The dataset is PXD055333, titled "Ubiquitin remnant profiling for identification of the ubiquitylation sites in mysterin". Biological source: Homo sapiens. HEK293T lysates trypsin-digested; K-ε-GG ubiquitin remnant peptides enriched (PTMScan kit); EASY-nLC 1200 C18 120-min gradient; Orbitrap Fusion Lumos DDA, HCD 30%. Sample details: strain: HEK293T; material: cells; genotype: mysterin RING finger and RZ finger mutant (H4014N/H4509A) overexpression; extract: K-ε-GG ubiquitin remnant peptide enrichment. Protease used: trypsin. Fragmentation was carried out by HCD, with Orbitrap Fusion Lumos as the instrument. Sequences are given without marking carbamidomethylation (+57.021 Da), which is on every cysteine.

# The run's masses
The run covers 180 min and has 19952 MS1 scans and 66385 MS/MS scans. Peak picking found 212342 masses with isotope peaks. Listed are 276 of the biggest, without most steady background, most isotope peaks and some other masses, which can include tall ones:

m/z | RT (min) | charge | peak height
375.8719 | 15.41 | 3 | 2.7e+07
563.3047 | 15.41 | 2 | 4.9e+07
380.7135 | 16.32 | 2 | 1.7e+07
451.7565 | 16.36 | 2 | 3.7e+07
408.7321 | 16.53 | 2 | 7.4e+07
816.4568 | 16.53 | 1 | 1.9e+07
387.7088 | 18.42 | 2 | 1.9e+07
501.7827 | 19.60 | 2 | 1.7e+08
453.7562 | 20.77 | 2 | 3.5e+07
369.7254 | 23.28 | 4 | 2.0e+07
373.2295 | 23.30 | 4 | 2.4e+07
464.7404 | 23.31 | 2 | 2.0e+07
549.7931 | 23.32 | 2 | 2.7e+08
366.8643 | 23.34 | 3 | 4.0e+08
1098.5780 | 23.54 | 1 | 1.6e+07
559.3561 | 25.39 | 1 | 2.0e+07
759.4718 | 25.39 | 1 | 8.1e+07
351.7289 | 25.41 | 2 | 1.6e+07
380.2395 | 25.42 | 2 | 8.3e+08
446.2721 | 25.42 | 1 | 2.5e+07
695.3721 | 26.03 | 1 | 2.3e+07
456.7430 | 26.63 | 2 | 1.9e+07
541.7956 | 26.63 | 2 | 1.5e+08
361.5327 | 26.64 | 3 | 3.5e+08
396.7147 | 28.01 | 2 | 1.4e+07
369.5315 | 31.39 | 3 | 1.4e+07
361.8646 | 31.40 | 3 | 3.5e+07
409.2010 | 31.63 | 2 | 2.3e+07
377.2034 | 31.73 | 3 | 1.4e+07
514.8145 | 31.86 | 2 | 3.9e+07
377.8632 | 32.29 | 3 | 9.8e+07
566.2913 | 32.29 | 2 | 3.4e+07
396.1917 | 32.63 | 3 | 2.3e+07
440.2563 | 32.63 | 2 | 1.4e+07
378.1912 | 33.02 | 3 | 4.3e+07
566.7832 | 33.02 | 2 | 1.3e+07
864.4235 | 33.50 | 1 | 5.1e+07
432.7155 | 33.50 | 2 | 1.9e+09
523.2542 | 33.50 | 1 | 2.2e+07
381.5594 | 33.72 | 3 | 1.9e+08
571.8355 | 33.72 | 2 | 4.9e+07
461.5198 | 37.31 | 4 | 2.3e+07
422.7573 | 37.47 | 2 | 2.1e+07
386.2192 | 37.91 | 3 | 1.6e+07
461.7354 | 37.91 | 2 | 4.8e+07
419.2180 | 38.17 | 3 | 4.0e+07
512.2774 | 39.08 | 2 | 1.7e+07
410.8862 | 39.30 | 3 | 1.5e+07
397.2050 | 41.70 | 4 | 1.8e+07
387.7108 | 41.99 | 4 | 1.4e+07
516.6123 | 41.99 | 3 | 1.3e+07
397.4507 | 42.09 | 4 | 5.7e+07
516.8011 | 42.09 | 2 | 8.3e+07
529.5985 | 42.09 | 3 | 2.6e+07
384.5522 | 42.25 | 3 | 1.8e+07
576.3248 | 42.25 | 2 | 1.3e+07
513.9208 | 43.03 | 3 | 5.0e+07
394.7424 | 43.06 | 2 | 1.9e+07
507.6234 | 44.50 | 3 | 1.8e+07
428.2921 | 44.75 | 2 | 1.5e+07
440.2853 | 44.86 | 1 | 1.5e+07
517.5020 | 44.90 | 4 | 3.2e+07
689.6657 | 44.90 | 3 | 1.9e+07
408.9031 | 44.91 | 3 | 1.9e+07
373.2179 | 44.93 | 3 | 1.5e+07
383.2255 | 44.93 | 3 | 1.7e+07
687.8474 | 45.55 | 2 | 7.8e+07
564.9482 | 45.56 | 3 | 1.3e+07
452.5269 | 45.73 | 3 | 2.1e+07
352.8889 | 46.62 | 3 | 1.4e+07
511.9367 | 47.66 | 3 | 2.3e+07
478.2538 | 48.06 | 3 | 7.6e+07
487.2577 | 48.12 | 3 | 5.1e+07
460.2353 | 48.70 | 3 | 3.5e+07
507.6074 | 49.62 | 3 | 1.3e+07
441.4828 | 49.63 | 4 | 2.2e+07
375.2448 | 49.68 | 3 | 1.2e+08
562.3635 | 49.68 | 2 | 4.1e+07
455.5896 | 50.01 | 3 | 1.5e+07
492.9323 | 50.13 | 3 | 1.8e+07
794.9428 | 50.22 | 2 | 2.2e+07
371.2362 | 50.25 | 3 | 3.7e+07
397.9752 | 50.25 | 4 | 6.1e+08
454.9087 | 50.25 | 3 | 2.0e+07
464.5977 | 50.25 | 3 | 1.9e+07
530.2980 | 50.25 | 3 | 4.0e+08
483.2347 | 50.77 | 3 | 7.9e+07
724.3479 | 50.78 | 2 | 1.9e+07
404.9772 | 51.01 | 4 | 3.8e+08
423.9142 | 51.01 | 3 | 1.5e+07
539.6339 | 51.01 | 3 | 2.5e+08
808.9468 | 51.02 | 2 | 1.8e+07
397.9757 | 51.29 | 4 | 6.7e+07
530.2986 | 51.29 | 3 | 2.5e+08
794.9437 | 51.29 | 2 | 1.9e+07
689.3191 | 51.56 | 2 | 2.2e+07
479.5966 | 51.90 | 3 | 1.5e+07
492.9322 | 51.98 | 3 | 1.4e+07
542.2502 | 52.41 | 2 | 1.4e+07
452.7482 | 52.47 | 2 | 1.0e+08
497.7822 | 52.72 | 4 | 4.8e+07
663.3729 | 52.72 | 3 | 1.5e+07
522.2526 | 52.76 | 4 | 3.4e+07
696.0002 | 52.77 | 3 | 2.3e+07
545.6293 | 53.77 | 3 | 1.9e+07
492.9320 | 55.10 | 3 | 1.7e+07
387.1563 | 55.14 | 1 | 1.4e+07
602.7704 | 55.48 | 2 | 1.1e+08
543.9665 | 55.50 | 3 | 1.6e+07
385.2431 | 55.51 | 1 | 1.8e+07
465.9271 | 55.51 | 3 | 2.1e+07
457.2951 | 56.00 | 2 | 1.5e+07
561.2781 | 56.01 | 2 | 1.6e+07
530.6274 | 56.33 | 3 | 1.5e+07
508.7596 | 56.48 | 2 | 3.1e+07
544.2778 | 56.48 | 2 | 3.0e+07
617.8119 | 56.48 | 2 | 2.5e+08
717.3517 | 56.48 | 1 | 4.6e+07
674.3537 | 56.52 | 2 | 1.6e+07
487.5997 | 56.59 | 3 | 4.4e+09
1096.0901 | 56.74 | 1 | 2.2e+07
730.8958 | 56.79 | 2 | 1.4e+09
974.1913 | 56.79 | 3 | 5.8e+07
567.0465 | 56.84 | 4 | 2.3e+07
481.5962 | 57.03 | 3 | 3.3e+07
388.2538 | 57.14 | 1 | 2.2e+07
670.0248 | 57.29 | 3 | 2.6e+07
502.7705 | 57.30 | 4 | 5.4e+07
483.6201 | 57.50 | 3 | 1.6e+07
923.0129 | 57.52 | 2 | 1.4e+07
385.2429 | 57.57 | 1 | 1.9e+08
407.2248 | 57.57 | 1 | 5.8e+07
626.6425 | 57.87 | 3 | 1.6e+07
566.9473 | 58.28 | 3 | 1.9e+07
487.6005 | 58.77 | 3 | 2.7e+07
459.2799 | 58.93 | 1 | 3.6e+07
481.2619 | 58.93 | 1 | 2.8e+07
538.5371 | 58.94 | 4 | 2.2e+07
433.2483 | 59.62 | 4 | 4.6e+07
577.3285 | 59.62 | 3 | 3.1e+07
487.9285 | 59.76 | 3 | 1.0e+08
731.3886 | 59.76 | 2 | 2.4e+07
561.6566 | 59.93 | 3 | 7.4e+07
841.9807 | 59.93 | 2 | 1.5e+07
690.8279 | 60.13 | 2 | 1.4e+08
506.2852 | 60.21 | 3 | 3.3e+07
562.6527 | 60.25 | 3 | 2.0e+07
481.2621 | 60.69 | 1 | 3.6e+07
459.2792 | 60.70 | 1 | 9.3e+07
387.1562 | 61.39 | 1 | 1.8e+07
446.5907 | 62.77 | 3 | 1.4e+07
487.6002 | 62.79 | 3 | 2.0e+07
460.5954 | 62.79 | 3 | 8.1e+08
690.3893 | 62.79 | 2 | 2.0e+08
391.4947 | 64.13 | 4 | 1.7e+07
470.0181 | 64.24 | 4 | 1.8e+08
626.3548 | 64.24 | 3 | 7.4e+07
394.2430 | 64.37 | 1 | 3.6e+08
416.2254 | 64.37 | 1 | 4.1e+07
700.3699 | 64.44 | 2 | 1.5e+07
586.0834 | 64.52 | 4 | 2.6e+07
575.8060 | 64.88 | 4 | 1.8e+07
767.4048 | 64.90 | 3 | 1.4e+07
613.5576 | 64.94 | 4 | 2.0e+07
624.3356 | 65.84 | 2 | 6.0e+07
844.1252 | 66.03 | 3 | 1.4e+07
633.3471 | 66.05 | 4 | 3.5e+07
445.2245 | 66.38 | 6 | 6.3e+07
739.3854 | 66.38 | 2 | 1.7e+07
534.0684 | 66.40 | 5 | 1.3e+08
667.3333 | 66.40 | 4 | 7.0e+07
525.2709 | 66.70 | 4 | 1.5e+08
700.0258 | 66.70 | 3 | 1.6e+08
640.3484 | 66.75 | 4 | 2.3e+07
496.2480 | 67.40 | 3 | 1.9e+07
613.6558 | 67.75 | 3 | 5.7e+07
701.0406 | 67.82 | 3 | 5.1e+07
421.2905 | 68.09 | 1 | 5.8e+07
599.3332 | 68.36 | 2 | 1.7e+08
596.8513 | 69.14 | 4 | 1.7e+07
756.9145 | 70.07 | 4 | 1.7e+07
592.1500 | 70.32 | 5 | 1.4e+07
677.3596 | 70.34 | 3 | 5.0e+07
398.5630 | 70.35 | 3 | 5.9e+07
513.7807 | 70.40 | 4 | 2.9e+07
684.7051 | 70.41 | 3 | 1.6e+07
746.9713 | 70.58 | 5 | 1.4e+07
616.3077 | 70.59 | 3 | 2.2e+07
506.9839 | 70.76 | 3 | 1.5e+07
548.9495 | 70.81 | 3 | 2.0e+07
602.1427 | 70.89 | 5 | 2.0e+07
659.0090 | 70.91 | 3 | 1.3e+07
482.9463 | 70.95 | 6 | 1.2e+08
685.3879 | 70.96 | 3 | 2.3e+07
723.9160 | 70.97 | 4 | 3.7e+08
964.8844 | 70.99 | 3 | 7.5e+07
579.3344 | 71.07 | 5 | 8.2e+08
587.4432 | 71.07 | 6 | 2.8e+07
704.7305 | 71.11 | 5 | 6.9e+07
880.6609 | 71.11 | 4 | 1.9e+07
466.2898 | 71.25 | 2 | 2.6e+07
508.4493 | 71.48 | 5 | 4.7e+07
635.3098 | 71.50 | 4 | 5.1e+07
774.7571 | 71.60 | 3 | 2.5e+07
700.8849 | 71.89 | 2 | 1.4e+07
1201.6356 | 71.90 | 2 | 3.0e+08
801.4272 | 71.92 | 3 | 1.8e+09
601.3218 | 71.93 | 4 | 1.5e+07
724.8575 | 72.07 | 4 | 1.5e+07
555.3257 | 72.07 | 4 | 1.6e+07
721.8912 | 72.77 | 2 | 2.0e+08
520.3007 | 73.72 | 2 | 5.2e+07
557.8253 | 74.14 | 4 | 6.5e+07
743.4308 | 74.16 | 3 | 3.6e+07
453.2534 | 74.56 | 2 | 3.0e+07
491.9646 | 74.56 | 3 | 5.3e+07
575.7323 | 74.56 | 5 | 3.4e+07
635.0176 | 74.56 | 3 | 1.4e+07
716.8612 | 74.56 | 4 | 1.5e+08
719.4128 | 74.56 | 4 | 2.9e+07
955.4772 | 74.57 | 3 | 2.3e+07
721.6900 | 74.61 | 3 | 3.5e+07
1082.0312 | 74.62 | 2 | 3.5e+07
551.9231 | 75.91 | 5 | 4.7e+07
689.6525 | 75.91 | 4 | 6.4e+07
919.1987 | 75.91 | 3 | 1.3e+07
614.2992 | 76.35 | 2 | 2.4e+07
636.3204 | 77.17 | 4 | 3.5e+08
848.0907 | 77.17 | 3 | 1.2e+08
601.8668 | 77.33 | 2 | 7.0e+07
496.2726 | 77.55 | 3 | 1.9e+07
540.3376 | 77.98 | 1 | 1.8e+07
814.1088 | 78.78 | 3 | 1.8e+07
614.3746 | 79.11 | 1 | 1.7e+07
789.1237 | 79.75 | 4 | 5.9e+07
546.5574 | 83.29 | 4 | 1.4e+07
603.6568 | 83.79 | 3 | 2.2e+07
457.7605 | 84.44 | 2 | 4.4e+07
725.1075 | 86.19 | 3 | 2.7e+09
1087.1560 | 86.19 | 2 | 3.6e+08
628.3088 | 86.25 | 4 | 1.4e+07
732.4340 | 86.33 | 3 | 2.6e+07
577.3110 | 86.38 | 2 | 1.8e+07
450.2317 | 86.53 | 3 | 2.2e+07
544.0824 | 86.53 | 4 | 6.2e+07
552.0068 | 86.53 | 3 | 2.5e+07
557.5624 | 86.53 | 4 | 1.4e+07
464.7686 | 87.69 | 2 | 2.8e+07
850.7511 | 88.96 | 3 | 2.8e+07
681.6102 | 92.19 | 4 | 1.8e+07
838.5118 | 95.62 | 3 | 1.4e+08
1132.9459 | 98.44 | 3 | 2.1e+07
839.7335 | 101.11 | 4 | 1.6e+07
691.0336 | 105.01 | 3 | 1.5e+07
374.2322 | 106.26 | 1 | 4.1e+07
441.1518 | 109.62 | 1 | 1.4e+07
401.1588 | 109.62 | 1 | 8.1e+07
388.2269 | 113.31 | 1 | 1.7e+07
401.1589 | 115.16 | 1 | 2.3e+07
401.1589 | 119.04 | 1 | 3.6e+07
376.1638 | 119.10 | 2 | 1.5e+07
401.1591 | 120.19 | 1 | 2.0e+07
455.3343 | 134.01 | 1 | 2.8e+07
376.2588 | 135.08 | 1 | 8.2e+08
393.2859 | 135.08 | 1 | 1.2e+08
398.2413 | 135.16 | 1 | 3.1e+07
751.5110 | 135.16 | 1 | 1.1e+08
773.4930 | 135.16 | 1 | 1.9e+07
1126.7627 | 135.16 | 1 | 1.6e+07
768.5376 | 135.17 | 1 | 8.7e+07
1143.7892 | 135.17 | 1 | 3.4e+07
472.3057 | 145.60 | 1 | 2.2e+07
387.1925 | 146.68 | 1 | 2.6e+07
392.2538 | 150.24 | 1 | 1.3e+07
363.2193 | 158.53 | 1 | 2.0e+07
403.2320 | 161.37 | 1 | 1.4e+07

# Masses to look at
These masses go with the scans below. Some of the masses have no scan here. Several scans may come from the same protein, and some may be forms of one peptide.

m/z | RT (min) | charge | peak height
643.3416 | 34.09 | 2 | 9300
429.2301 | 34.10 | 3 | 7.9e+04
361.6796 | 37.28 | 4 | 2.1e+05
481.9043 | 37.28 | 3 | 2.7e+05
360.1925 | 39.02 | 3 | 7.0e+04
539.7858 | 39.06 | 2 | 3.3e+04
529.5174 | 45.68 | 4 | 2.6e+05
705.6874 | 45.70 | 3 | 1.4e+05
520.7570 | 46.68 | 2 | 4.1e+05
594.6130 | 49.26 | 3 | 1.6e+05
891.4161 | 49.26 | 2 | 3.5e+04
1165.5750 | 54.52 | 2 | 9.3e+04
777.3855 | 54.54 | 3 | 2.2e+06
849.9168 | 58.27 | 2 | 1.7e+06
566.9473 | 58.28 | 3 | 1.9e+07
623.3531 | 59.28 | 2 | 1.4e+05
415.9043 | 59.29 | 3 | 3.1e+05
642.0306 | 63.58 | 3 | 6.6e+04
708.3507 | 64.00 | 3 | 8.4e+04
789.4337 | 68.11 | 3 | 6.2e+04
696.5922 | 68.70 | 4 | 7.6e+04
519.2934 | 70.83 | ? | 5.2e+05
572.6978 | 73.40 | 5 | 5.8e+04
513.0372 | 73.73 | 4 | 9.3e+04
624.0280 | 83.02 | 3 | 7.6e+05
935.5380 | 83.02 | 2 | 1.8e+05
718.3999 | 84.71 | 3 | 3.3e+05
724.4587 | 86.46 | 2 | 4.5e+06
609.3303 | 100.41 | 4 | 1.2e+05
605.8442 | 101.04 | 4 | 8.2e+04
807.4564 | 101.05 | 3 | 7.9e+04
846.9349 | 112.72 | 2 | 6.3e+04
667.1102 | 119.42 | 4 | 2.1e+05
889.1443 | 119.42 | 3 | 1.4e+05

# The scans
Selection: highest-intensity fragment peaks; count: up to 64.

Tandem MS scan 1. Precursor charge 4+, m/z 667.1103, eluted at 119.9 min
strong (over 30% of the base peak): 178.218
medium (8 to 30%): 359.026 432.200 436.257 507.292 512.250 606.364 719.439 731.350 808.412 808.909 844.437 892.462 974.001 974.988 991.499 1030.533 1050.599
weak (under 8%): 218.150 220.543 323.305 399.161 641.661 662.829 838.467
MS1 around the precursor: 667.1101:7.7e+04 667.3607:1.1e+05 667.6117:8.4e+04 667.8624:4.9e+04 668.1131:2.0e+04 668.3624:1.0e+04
Plausible peptides:
1) FFHLADLFLSSSHLPAYLVAAFAK, 90%
Protein: Nucleolar complex protein 4 homolog (NOC4L, Q9BVI4)
Identified fragments:
218.150  y2
399.161  internal-SSSH
432.200  b3
436.257  y4
507.292  y5
606.364  y6
719.439  y7
731.350  b6
808.412  b14 2+
808.909  b14 2+ 13C
844.437  b7
892.462  b16 2+
974.001  b17 2+
991.499  b8
1030.533  b18 2+
1050.599  y10

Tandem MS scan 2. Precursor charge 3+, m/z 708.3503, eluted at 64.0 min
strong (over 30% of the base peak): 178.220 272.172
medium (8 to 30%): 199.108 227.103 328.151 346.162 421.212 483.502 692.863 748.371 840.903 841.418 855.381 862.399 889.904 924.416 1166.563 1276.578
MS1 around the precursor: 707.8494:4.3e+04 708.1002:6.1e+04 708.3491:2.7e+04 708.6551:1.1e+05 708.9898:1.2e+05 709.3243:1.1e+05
Plausible peptides: not identified

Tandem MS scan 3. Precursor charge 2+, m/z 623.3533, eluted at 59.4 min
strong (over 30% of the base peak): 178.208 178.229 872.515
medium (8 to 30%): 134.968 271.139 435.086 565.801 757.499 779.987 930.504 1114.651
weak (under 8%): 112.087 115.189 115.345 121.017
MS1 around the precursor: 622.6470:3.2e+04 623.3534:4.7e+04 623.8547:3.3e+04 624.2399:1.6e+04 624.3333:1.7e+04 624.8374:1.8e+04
Plausible peptides:
1) MK[+114.0429]DSLVLLGR, 90%
Protein: Probable cytosolic iron-sulfur protein assembly protein CIAO1 (CIAO1, O76071)
Identified fragments:
112.087  imm R-NH3
757.499  y7
872.515  y8
1114.651  y9

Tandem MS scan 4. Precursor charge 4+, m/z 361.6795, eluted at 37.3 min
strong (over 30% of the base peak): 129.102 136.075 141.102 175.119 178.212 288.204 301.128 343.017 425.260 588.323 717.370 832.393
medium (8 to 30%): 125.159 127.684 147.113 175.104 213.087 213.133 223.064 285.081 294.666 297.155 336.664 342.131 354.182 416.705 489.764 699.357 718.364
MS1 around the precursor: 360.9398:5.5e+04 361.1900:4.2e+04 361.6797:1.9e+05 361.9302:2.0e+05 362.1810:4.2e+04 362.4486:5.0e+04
Plausible peptides:
1) QK[+114.0429]GSPDEYHLR, 99%
Protein: E3 ubiquitin-protein ligase RNF168 (RNF168, Q8IYW5)
Identified fragments:
136.075  imm Y
175.119  y1
213.087  internal-PD
213.133  y3 2+
288.204  y2
294.666  y4 2+
301.128  internal-YH
342.131  internal-PDE
354.182  b2-NH3
416.705  y6 2+
425.260  y3
588.323  y4
699.357  y5-H2O
717.370  y5
832.393  y6

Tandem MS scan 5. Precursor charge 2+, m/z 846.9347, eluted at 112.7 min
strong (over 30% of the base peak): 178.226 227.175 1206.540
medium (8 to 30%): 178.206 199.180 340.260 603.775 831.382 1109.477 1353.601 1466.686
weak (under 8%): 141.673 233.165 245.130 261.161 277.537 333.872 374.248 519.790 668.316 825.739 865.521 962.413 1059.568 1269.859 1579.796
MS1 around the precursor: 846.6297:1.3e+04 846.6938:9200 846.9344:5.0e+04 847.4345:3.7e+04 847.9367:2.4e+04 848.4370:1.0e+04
Plausible peptides:
1) ILLFPFMYWSYGR, 99%
Protein: TLC domain-containing protein 3A (TLCD3A, Q8TBR7)
Identified fragments:
199.180  a2
227.175  b2
233.165  internal-LF-CO
245.130  internal-FP
261.161  internal-LF
340.260  b3
603.775  y9 2+
668.316  y5
831.382  y6
962.413  y7
1109.477  y8
1206.540  y9
1353.601  y10
1466.686  y11
1579.796  y12

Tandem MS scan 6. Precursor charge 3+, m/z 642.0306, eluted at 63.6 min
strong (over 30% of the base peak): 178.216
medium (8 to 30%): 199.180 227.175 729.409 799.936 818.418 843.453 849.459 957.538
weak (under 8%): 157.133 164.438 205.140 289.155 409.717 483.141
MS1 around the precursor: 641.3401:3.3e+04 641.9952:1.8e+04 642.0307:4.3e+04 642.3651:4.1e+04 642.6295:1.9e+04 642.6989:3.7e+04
Plausible peptides:
1) LLVGVDEK[+114.0429]LNPEDIKK, 80%
2) LLVGVDEKLNPEDIK[+114.0429]K, 10%
The site of the modification is ambiguous.
Protein: ATP-citrate synthase (ACLY, P53396)
Identified fragments under the best match:
199.180  a2
227.175  b2
729.409  y6
799.936  y13 2+
843.453  y7
849.459  y14 2+

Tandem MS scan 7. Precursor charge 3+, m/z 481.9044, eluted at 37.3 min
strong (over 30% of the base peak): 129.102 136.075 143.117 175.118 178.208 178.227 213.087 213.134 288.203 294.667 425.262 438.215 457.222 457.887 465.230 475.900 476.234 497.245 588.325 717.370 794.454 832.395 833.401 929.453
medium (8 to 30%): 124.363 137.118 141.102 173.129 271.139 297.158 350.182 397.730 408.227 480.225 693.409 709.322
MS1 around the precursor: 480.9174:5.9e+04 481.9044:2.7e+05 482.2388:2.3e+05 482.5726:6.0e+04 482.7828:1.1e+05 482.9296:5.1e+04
The same neutral mass as scan 4, in a different charge state and at about the same time. Recurring here: that scan's y1, y2, y3, y3 2+, y4, y4 2+, y5 and y6.
Plausible peptides:
1) QK[+114.0429]GSPDEYHLR, 99%
Protein: E3 ubiquitin-protein ligase RNF168 (RNF168, Q8IYW5)
Identified fragments:
136.075  imm Y
175.118  y1
213.087  internal-PD
213.134  y3 2+
288.203  y2
294.667  y4 2+
350.182  y5-H2O 2+
425.262  y3
465.230  y7 2+
475.900  parent-H2O 3+
476.234  parent-NH3 3+
497.245  b4-H2O
588.325  y4
709.322  b6-H2O
717.370  y5
832.395  y6
929.453  y7

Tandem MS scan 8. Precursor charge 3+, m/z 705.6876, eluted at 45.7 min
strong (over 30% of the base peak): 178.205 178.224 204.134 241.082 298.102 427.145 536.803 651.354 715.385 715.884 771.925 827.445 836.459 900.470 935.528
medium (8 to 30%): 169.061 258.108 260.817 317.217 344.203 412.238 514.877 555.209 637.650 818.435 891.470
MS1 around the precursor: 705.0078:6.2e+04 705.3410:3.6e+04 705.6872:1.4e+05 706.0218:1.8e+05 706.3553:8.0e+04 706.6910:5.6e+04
Plausible peptides:
1) EGEEQLQTQHQK[+114.0429]TFIGK, 98%
Protein: DNA-directed RNA polymerase II subunit RPB2 (POLR2B, P30876)
Identified fragments:
169.061  b2-H2O
204.134  y2
258.108  internal-EQ
298.102  b3-H2O
317.217  y3
427.145  b4-H2O
536.803  y8 2+
555.209  b5-H2O
651.354  y10 2+
715.385  y11 2+
715.884  y11 2+ 13C
771.925  y12 2+
827.445  y13-NH3 2+
891.470  y14-H2O 2+
900.470  y14 2+
935.528  y7

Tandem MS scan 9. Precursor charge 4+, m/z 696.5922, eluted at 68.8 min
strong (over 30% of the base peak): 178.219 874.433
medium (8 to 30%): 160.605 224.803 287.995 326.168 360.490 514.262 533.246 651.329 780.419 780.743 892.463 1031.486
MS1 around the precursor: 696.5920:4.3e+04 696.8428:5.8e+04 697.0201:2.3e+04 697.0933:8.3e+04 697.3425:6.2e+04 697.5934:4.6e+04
Plausible peptides:
1) LKTEGNEQMK[+114.0429]VENFEAAVHFYGK, 50%
2) LK[+114.0429]TEGNEQMKVENFEAAVHFYGK, 10%
The site of the modification is ambiguous.
Protein: Small glutamine-rich tetratricopeptide repeat-containing protein alpha (SGTA, O43765), if the peptide is right
Identified fragments under the best match:
326.168  y5 2+
514.262  y4
651.329  y5
892.463  y8
1031.486  b9

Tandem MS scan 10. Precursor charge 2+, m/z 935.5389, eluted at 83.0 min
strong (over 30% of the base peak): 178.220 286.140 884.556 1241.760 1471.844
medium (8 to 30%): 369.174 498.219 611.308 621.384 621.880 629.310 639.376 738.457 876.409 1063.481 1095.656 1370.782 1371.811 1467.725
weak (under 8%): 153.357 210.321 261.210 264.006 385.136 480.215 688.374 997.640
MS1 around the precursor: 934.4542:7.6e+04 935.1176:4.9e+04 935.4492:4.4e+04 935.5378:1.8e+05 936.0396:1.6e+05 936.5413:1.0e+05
Plausible peptides:
1) GDLITEPFLPK[+114.0429]SVLVK, 85%
Protein: Isoform 4 of UDP-galactose translocator (SLC35A2, P78381-4) (or a close relative)
Identified fragments:
286.140  b3
611.308  b6-H2O
621.384  y10 2+
621.880  y10 2+ 13C
629.310  b6
884.556  y7
997.640  y8
1241.760  y10
1471.844  y12

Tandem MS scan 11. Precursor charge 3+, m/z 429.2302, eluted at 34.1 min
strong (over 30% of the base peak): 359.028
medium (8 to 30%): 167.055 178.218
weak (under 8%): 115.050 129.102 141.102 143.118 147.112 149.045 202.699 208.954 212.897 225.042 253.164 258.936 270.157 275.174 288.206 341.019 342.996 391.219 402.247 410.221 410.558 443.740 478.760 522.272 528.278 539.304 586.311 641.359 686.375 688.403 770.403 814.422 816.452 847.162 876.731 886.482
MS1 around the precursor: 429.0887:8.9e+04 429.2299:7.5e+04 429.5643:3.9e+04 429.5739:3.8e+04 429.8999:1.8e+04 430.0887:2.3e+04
Plausible peptides:
1) K[+114.0429]SAAQFHNLR, 90%
Protein: Pentatricopeptide repeat-containing protein 1, mitochondrial (PTCD1, O75127)
Identified fragments:
270.157  y4 2+
288.206  y2
402.247  y3
478.760  y8 2+
522.272  y9 2+
539.304  y4
686.375  y5
814.422  y6

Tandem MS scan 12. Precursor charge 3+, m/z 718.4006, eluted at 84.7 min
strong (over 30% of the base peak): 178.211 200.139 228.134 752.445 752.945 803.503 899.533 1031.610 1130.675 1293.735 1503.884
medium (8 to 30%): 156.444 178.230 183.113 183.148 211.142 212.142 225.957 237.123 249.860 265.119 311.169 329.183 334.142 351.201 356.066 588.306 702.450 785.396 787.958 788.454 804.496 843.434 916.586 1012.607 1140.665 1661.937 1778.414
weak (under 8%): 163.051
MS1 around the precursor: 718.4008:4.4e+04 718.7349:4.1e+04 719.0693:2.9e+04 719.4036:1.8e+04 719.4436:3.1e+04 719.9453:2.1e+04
Plausible peptides:
1) NLTYSAPLYVDITK[+114.0429]TVIK, 98%
Protein: DNA-directed RNA polymerase II subunit RPB2 (POLR2B, P30876)
Identified fragments:
183.148  internal-PL-CO
200.139  a2
211.142  internal-PL
228.134  b2
237.123  internal-TY-CO
265.119  internal-TY
311.169  b3-H2O
329.183  b3
588.306  internal-PLYVD
702.450  y5
752.445  y12 2+
752.945  y12 2+ 13C
787.958  y13 2+
788.454  y13 2+ 13C
803.503  y6
843.434  b8-NH3
916.586  y7
1031.610  y8
1130.675  y9
1293.735  y10
1503.884  y12
1661.937  y14

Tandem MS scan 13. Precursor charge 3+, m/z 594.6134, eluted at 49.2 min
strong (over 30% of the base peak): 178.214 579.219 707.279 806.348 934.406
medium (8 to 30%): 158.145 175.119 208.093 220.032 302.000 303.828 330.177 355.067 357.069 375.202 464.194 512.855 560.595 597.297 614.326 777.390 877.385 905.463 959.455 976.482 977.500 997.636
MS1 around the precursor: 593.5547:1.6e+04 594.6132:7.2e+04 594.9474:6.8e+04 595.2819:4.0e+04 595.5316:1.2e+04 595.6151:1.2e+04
Plausible peptides:
1) SK[+114.0429]LGNYAGAVQDCER, 99%
Protein: Small glutamine-rich tetratricopeptide repeat-containing protein alpha (SGTA, O43765)
Identified fragments:
175.119  y1
330.177  b2
464.194  y3
579.219  y4
597.297  b5-NH3
614.326  b5
707.279  y5
777.390  b6
806.348  y6
877.385  y7
934.406  y8
959.455  b9-NH3
976.482  b9

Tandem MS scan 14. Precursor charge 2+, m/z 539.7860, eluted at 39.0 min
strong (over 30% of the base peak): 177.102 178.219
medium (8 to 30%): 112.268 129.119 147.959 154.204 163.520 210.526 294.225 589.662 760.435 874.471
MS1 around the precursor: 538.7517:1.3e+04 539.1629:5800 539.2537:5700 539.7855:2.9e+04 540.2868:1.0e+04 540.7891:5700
Plausible peptides:
1) GFNTEK[+114.0429]IR, 90%
Protein: ADP-ribosylation factor-like protein 4D (ARL4D, P49703)
Identified fragments:
177.102  a2
760.435  y5
874.471  y6

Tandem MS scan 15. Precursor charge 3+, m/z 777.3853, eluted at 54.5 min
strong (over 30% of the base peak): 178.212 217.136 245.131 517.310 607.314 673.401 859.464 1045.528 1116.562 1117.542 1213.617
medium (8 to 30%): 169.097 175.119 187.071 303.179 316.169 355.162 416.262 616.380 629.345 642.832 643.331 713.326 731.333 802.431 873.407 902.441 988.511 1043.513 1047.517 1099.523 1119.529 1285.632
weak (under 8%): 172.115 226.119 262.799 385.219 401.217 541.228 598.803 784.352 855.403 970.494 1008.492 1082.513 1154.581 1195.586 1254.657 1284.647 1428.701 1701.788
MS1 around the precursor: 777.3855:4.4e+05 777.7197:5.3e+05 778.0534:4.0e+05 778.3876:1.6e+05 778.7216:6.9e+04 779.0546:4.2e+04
Plausible peptides:
1) MLAAK[+114.0429]SADGSAPAGEGEGVTLQR, 99%
Protein: Large neutral amino acids transporter small subunit 1 (SLC7A5, Q01650)
Identified fragments:
169.097  internal-AP
175.119  y1
187.071  internal-AD
217.136  a2
226.119  internal-PAG
245.131  b2
303.179  y2
316.169  b3
355.162  internal-PAGE
385.219  internal-AAK[+114.0429]
401.217  internal-AK[+114.0429]S
416.262  y3
517.310  y4
541.228  internal-PAGEGE
598.803  y12-NH3 2+
607.314  y12 2+
616.380  y5
629.345  b5
642.832  y13 2+
673.401  y6
859.464  y8
902.441  b8
970.494  y9-H2O
988.511  y9
1043.513  y21 2+
1045.528  y10
1099.523  b11-H2O
1116.562  y11
1117.542  b11
1213.617  y12
1284.647  y13
1285.632  b13
1428.701  y15

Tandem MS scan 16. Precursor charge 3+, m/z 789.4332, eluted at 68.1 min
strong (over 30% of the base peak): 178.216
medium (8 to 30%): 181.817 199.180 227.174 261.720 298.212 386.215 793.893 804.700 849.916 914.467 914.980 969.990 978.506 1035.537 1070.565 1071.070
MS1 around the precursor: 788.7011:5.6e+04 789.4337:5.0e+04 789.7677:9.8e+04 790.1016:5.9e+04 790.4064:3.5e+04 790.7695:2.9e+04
Plausible peptides:
1) LLALQLQK[+114.0429]EVDKEQMVPNR, 45%
2) LLALQLQKEVDK[+114.0429]EQMVPNR, 45%
The site of the modification is ambiguous.
Protein: E3 ubiquitin-protein ligase RNF168 (RNF168, Q8IYW5)
Identified fragments under the best match:
199.180  a2
227.174  b2
298.212  b3
386.215  y3
793.893  y12 2+
914.467  y14 2+
969.990  y15-NH3 2+
978.506  y15 2+
1070.565  y17 2+
1071.070  y17 2+ 13C

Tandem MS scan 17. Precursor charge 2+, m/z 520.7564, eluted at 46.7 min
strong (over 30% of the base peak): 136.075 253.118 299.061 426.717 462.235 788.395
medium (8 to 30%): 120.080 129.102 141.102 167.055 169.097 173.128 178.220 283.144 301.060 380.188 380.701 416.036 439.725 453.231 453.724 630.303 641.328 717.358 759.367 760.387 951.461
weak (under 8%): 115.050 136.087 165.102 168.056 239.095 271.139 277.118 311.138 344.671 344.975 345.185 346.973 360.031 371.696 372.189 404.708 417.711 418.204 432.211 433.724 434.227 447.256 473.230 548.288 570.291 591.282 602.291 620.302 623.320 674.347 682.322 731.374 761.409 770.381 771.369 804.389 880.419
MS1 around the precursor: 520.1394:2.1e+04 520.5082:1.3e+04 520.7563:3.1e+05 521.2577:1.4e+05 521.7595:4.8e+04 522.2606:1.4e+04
Plausible peptides:
1) APTK[+114.0429]EFYA, 65%
Protein: Syndecan-2 (SDC2, P34741), if the peptide is right
Identified fragments:
120.080  imm F
136.075  imm Y
141.102  a2
169.097  b2
253.118  y2
570.291  internal-PTK[+114.0429]E
620.302  internal-TK[+114.0429]EF
623.320  b5-H2O
641.328  b5
682.322  internal-K[+114.0429]EFY
717.358  internal-PTK[+114.0429]EF
770.381  b6-H2O
771.369  y5
788.395  b6
880.419  internal-PTK[+114.0429]EFY
951.461  b7

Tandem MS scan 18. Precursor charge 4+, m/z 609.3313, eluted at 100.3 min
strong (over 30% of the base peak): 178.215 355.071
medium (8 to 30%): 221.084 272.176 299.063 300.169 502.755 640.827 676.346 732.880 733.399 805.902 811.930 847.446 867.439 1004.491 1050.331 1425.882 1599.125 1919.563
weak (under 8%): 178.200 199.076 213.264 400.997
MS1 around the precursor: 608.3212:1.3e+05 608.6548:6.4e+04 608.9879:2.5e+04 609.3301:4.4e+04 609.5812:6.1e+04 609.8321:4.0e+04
Plausible peptides:
1) WIIQSLASAIAYLHNNDIVHR, 90%
Protein: Serine/threonine-protein kinase 33 (STK33, Q9BYT3)
Identified fragments:
272.176  a2
300.169  b2
502.755  y8 2+
640.827  y10 2+
676.346  y11 2+
732.880  y12 2+
811.930  y14 2+
847.446  y15 2+
867.439  y7
1004.491  y8

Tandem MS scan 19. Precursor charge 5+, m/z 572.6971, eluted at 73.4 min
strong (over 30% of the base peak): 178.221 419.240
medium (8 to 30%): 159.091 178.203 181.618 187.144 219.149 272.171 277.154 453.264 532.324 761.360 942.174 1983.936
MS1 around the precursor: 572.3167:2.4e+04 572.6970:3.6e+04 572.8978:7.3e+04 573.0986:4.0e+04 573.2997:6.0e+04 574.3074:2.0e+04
Plausible peptides:
1) FVQLEGAHPLEK[+114.0429]SKWEGNYLFPR, 35%
2) FVQLEGAHPLEKSK[+114.0429]WEGNYLFPR, 25%
The site of the modification is ambiguous.
Protein: Nucleolar complex protein 4 homolog (NOC4L, Q9BVI4), if the peptide is right
Identified fragments under the best match:
159.091  imm W
219.149  a2
272.171  y2
419.240  y3
532.324  y4

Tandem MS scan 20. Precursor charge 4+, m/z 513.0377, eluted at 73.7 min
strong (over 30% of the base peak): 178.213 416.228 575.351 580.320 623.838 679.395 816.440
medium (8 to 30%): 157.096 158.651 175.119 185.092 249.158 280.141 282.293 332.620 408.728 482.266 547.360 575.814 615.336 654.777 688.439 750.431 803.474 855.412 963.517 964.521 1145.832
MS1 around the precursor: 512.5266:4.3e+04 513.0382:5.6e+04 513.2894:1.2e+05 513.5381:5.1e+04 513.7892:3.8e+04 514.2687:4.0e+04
Plausible peptides:
1) KLYGLLDPSVFHVK[+114.0429]YR, 99%
Protein: Nucleolar complex protein 4 homolog (NOC4L, Q9BVI4)
Identified fragments:
157.096  internal-PS-CO
175.119  y1
185.092  internal-PS
408.728  y5 2+
416.228  y9 3+
482.266  y6 2+
547.360  a5
575.351  b5
580.320  y3
623.838  y9 2+
679.395  y4
688.439  b6
803.474  b7
816.440  y5
963.517  y6
964.521  y6 13C

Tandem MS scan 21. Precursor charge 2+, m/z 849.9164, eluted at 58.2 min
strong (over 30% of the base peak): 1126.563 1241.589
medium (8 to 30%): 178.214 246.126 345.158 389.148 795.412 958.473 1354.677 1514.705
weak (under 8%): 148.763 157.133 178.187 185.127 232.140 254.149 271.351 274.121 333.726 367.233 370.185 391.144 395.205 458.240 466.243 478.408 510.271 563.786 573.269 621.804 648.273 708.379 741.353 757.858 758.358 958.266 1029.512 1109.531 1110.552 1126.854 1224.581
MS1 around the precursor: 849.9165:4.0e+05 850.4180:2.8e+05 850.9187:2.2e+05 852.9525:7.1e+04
Plausible peptides:
1) AICIDPAYSK[+114.0429]AYGR, 99%
Protein: Small glutamine-rich tetratricopeptide repeat-containing protein alpha (SGTA, O43765)
Identified fragments:
157.133  a2
185.127  b2
232.140  y2
246.126  internal-IC-CO
274.121  internal-IC
345.158  b3
389.148  internal-CID
395.205  y3
458.240  b4
466.243  y4
563.786  y9 2+
573.269  b5
708.379  y5
741.353  b7
757.858  y12 2+
758.358  y12 2+ 13C
795.412  y6
958.473  y7
1029.512  y8
1109.531  y9-NH3
1126.563  y9
1241.589  y10
1354.677  y11
1514.705  y12

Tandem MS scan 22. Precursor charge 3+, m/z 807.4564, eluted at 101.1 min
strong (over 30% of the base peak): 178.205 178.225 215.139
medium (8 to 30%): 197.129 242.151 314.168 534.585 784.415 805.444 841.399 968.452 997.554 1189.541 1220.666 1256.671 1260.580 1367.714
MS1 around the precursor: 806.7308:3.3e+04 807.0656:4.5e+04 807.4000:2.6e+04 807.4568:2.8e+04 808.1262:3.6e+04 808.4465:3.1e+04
Plausible peptides:
1) ELALSALLK[+114.0429]FVQLEGAHPLEK, 90%
Protein: Nucleolar complex protein 4 homolog (NOC4L, Q9BVI4)
Identified fragments:
215.139  a2
314.168  b3
805.444  y13 2+
997.554  y17 2+
1220.666  y11
1367.714  y12

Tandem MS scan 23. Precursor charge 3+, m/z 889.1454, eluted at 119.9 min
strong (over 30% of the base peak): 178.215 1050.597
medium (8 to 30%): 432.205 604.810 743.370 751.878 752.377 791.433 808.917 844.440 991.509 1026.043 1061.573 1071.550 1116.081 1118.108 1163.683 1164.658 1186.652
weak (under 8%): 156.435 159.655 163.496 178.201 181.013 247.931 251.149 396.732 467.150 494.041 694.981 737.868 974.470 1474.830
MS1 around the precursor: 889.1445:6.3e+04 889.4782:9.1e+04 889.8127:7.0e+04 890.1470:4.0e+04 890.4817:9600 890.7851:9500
Same neutral mass as scan 1, in a different charge state and at about the same time. Shared peaks include scan 1's b3, b7, b8 and y10.
Plausible peptides:
1) FFHLADLFLSSSHLPAYLVAAFAK, 90%
Protein: Nucleolar complex protein 4 homolog (NOC4L, Q9BVI4)
Identified fragments:
432.205  b3
751.878  b13 2+
752.377  b13 2+ 13C
844.440  b7
991.509  b8
1050.597  y10
1163.683  y11

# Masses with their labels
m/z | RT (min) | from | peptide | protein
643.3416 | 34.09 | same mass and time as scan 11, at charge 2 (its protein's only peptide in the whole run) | K[+114.0429]SAAQFHNLR | PTCD1 (rests on one peptide)
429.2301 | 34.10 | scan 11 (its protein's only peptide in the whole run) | K[+114.0429]SAAQFHNLR | PTCD1 (rests on one peptide)
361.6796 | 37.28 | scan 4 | QK[+114.0429]GSPDEYHLR | RNF168
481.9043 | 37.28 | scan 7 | QK[+114.0429]GSPDEYHLR | RNF168
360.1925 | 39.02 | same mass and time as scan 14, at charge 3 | GFNTEK[+114.0429]IR | ARL4D
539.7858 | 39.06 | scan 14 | GFNTEK[+114.0429]IR | ARL4D
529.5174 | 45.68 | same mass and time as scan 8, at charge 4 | EGEEQLQTQHQK[+114.0429]TFIGK | POLR2B
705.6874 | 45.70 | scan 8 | EGEEQLQTQHQK[+114.0429]TFIGK | POLR2B
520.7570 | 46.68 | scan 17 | APTK[+114.0429]EFYA (uncertain) | SDC2, if the peptide is right
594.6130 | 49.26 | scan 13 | SK[+114.0429]LGNYAGAVQDCER | SGTA
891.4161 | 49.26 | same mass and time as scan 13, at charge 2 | SK[+114.0429]LGNYAGAVQDCER | SGTA
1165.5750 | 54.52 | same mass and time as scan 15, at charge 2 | MLAAK[+114.0429]SADGSAPAGEGEGVTLQR | SLC7A5
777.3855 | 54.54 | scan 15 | MLAAK[+114.0429]SADGSAPAGEGEGVTLQR | SLC7A5
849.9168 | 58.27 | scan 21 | AICIDPAYSK[+114.0429]AYGR | SGTA
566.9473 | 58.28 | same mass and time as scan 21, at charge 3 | AICIDPAYSK[+114.0429]AYGR | SGTA
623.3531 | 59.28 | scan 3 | MK[+114.0429]DSLVLLGR | CIAO1
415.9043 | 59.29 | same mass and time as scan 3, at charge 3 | MK[+114.0429]DSLVLLGR | CIAO1
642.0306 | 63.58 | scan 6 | LLVGVDEK[+114.0429]LNPEDIKK (site uncertain) | ACLY
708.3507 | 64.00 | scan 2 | not assigned | -
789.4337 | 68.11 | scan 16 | LLALQLQK[+114.0429]EVDKEQMVPNR (site uncertain) | RNF168
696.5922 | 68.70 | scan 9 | LKTEGNEQMK[+114.0429]VENFEAAVHFYGK (only a guess) | SGTA, if the peptide is right
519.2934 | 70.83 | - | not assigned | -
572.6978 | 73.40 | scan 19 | FVQLEGAHPLEK[+114.0429]SKWEGNYLFPR (only a guess) | NOC4L, if the peptide is right
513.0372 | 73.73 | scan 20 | KLYGLLDPSVFHVK[+114.0429]YR | NOC4L
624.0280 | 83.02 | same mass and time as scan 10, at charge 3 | GDLITEPFLPK[+114.0429]SVLVK | SLC35A2 (or a close relative)
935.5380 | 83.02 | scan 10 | GDLITEPFLPK[+114.0429]SVLVK | SLC35A2 (or a close relative)
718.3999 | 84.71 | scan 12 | NLTYSAPLYVDITK[+114.0429]TVIK | POLR2B
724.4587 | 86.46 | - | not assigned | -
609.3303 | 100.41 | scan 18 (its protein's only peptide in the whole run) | WIIQSLASAIAYLHNNDIVHR | STK33 (rests on one peptide)
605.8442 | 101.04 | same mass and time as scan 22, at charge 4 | ELALSALLK[+114.0429]FVQLEGAHPLEK | NOC4L
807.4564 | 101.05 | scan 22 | ELALSALLK[+114.0429]FVQLEGAHPLEK | NOC4L
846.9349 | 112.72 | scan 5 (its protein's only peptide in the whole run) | ILLFPFMYWSYGR | TLCD3A (rests on one peptide)
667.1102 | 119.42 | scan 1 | FFHLADLFLSSSHLPAYLVAAFAK | NOC4L
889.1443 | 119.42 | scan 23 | FFHLADLFLSSSHLPAYLVAAFAK | NOC4L

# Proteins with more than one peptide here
- Scans 1, 20, 22 and 23: 3 peptides of Nucleolar complex protein 4 homolog (NOC4L, Q9BVI4). These scans cover residues 116-136, 329-344 and 347-370 of its 516 residues. Scan 19 may belong here too.
- Scans 4, 7 and 16: 2 peptides of E3 ubiquitin-protein ligase RNF168 (RNF168, Q8IYW5). These scans cover residues 448-477 of its 571 residues.
- Scans 8 and 12: 2 peptides of DNA-directed RNA polymerase II subunit RPB2 (POLR2B, P30876). These scans cover residues 117-151 of its 1174 residues.
- Scans 13 and 21: 2 peptides of Small glutamine-rich tetratricopeptide repeat-containing protein alpha (SGTA, O43765). These scans cover residues 136-164 of its 313 residues. Scan 9 may belong here too.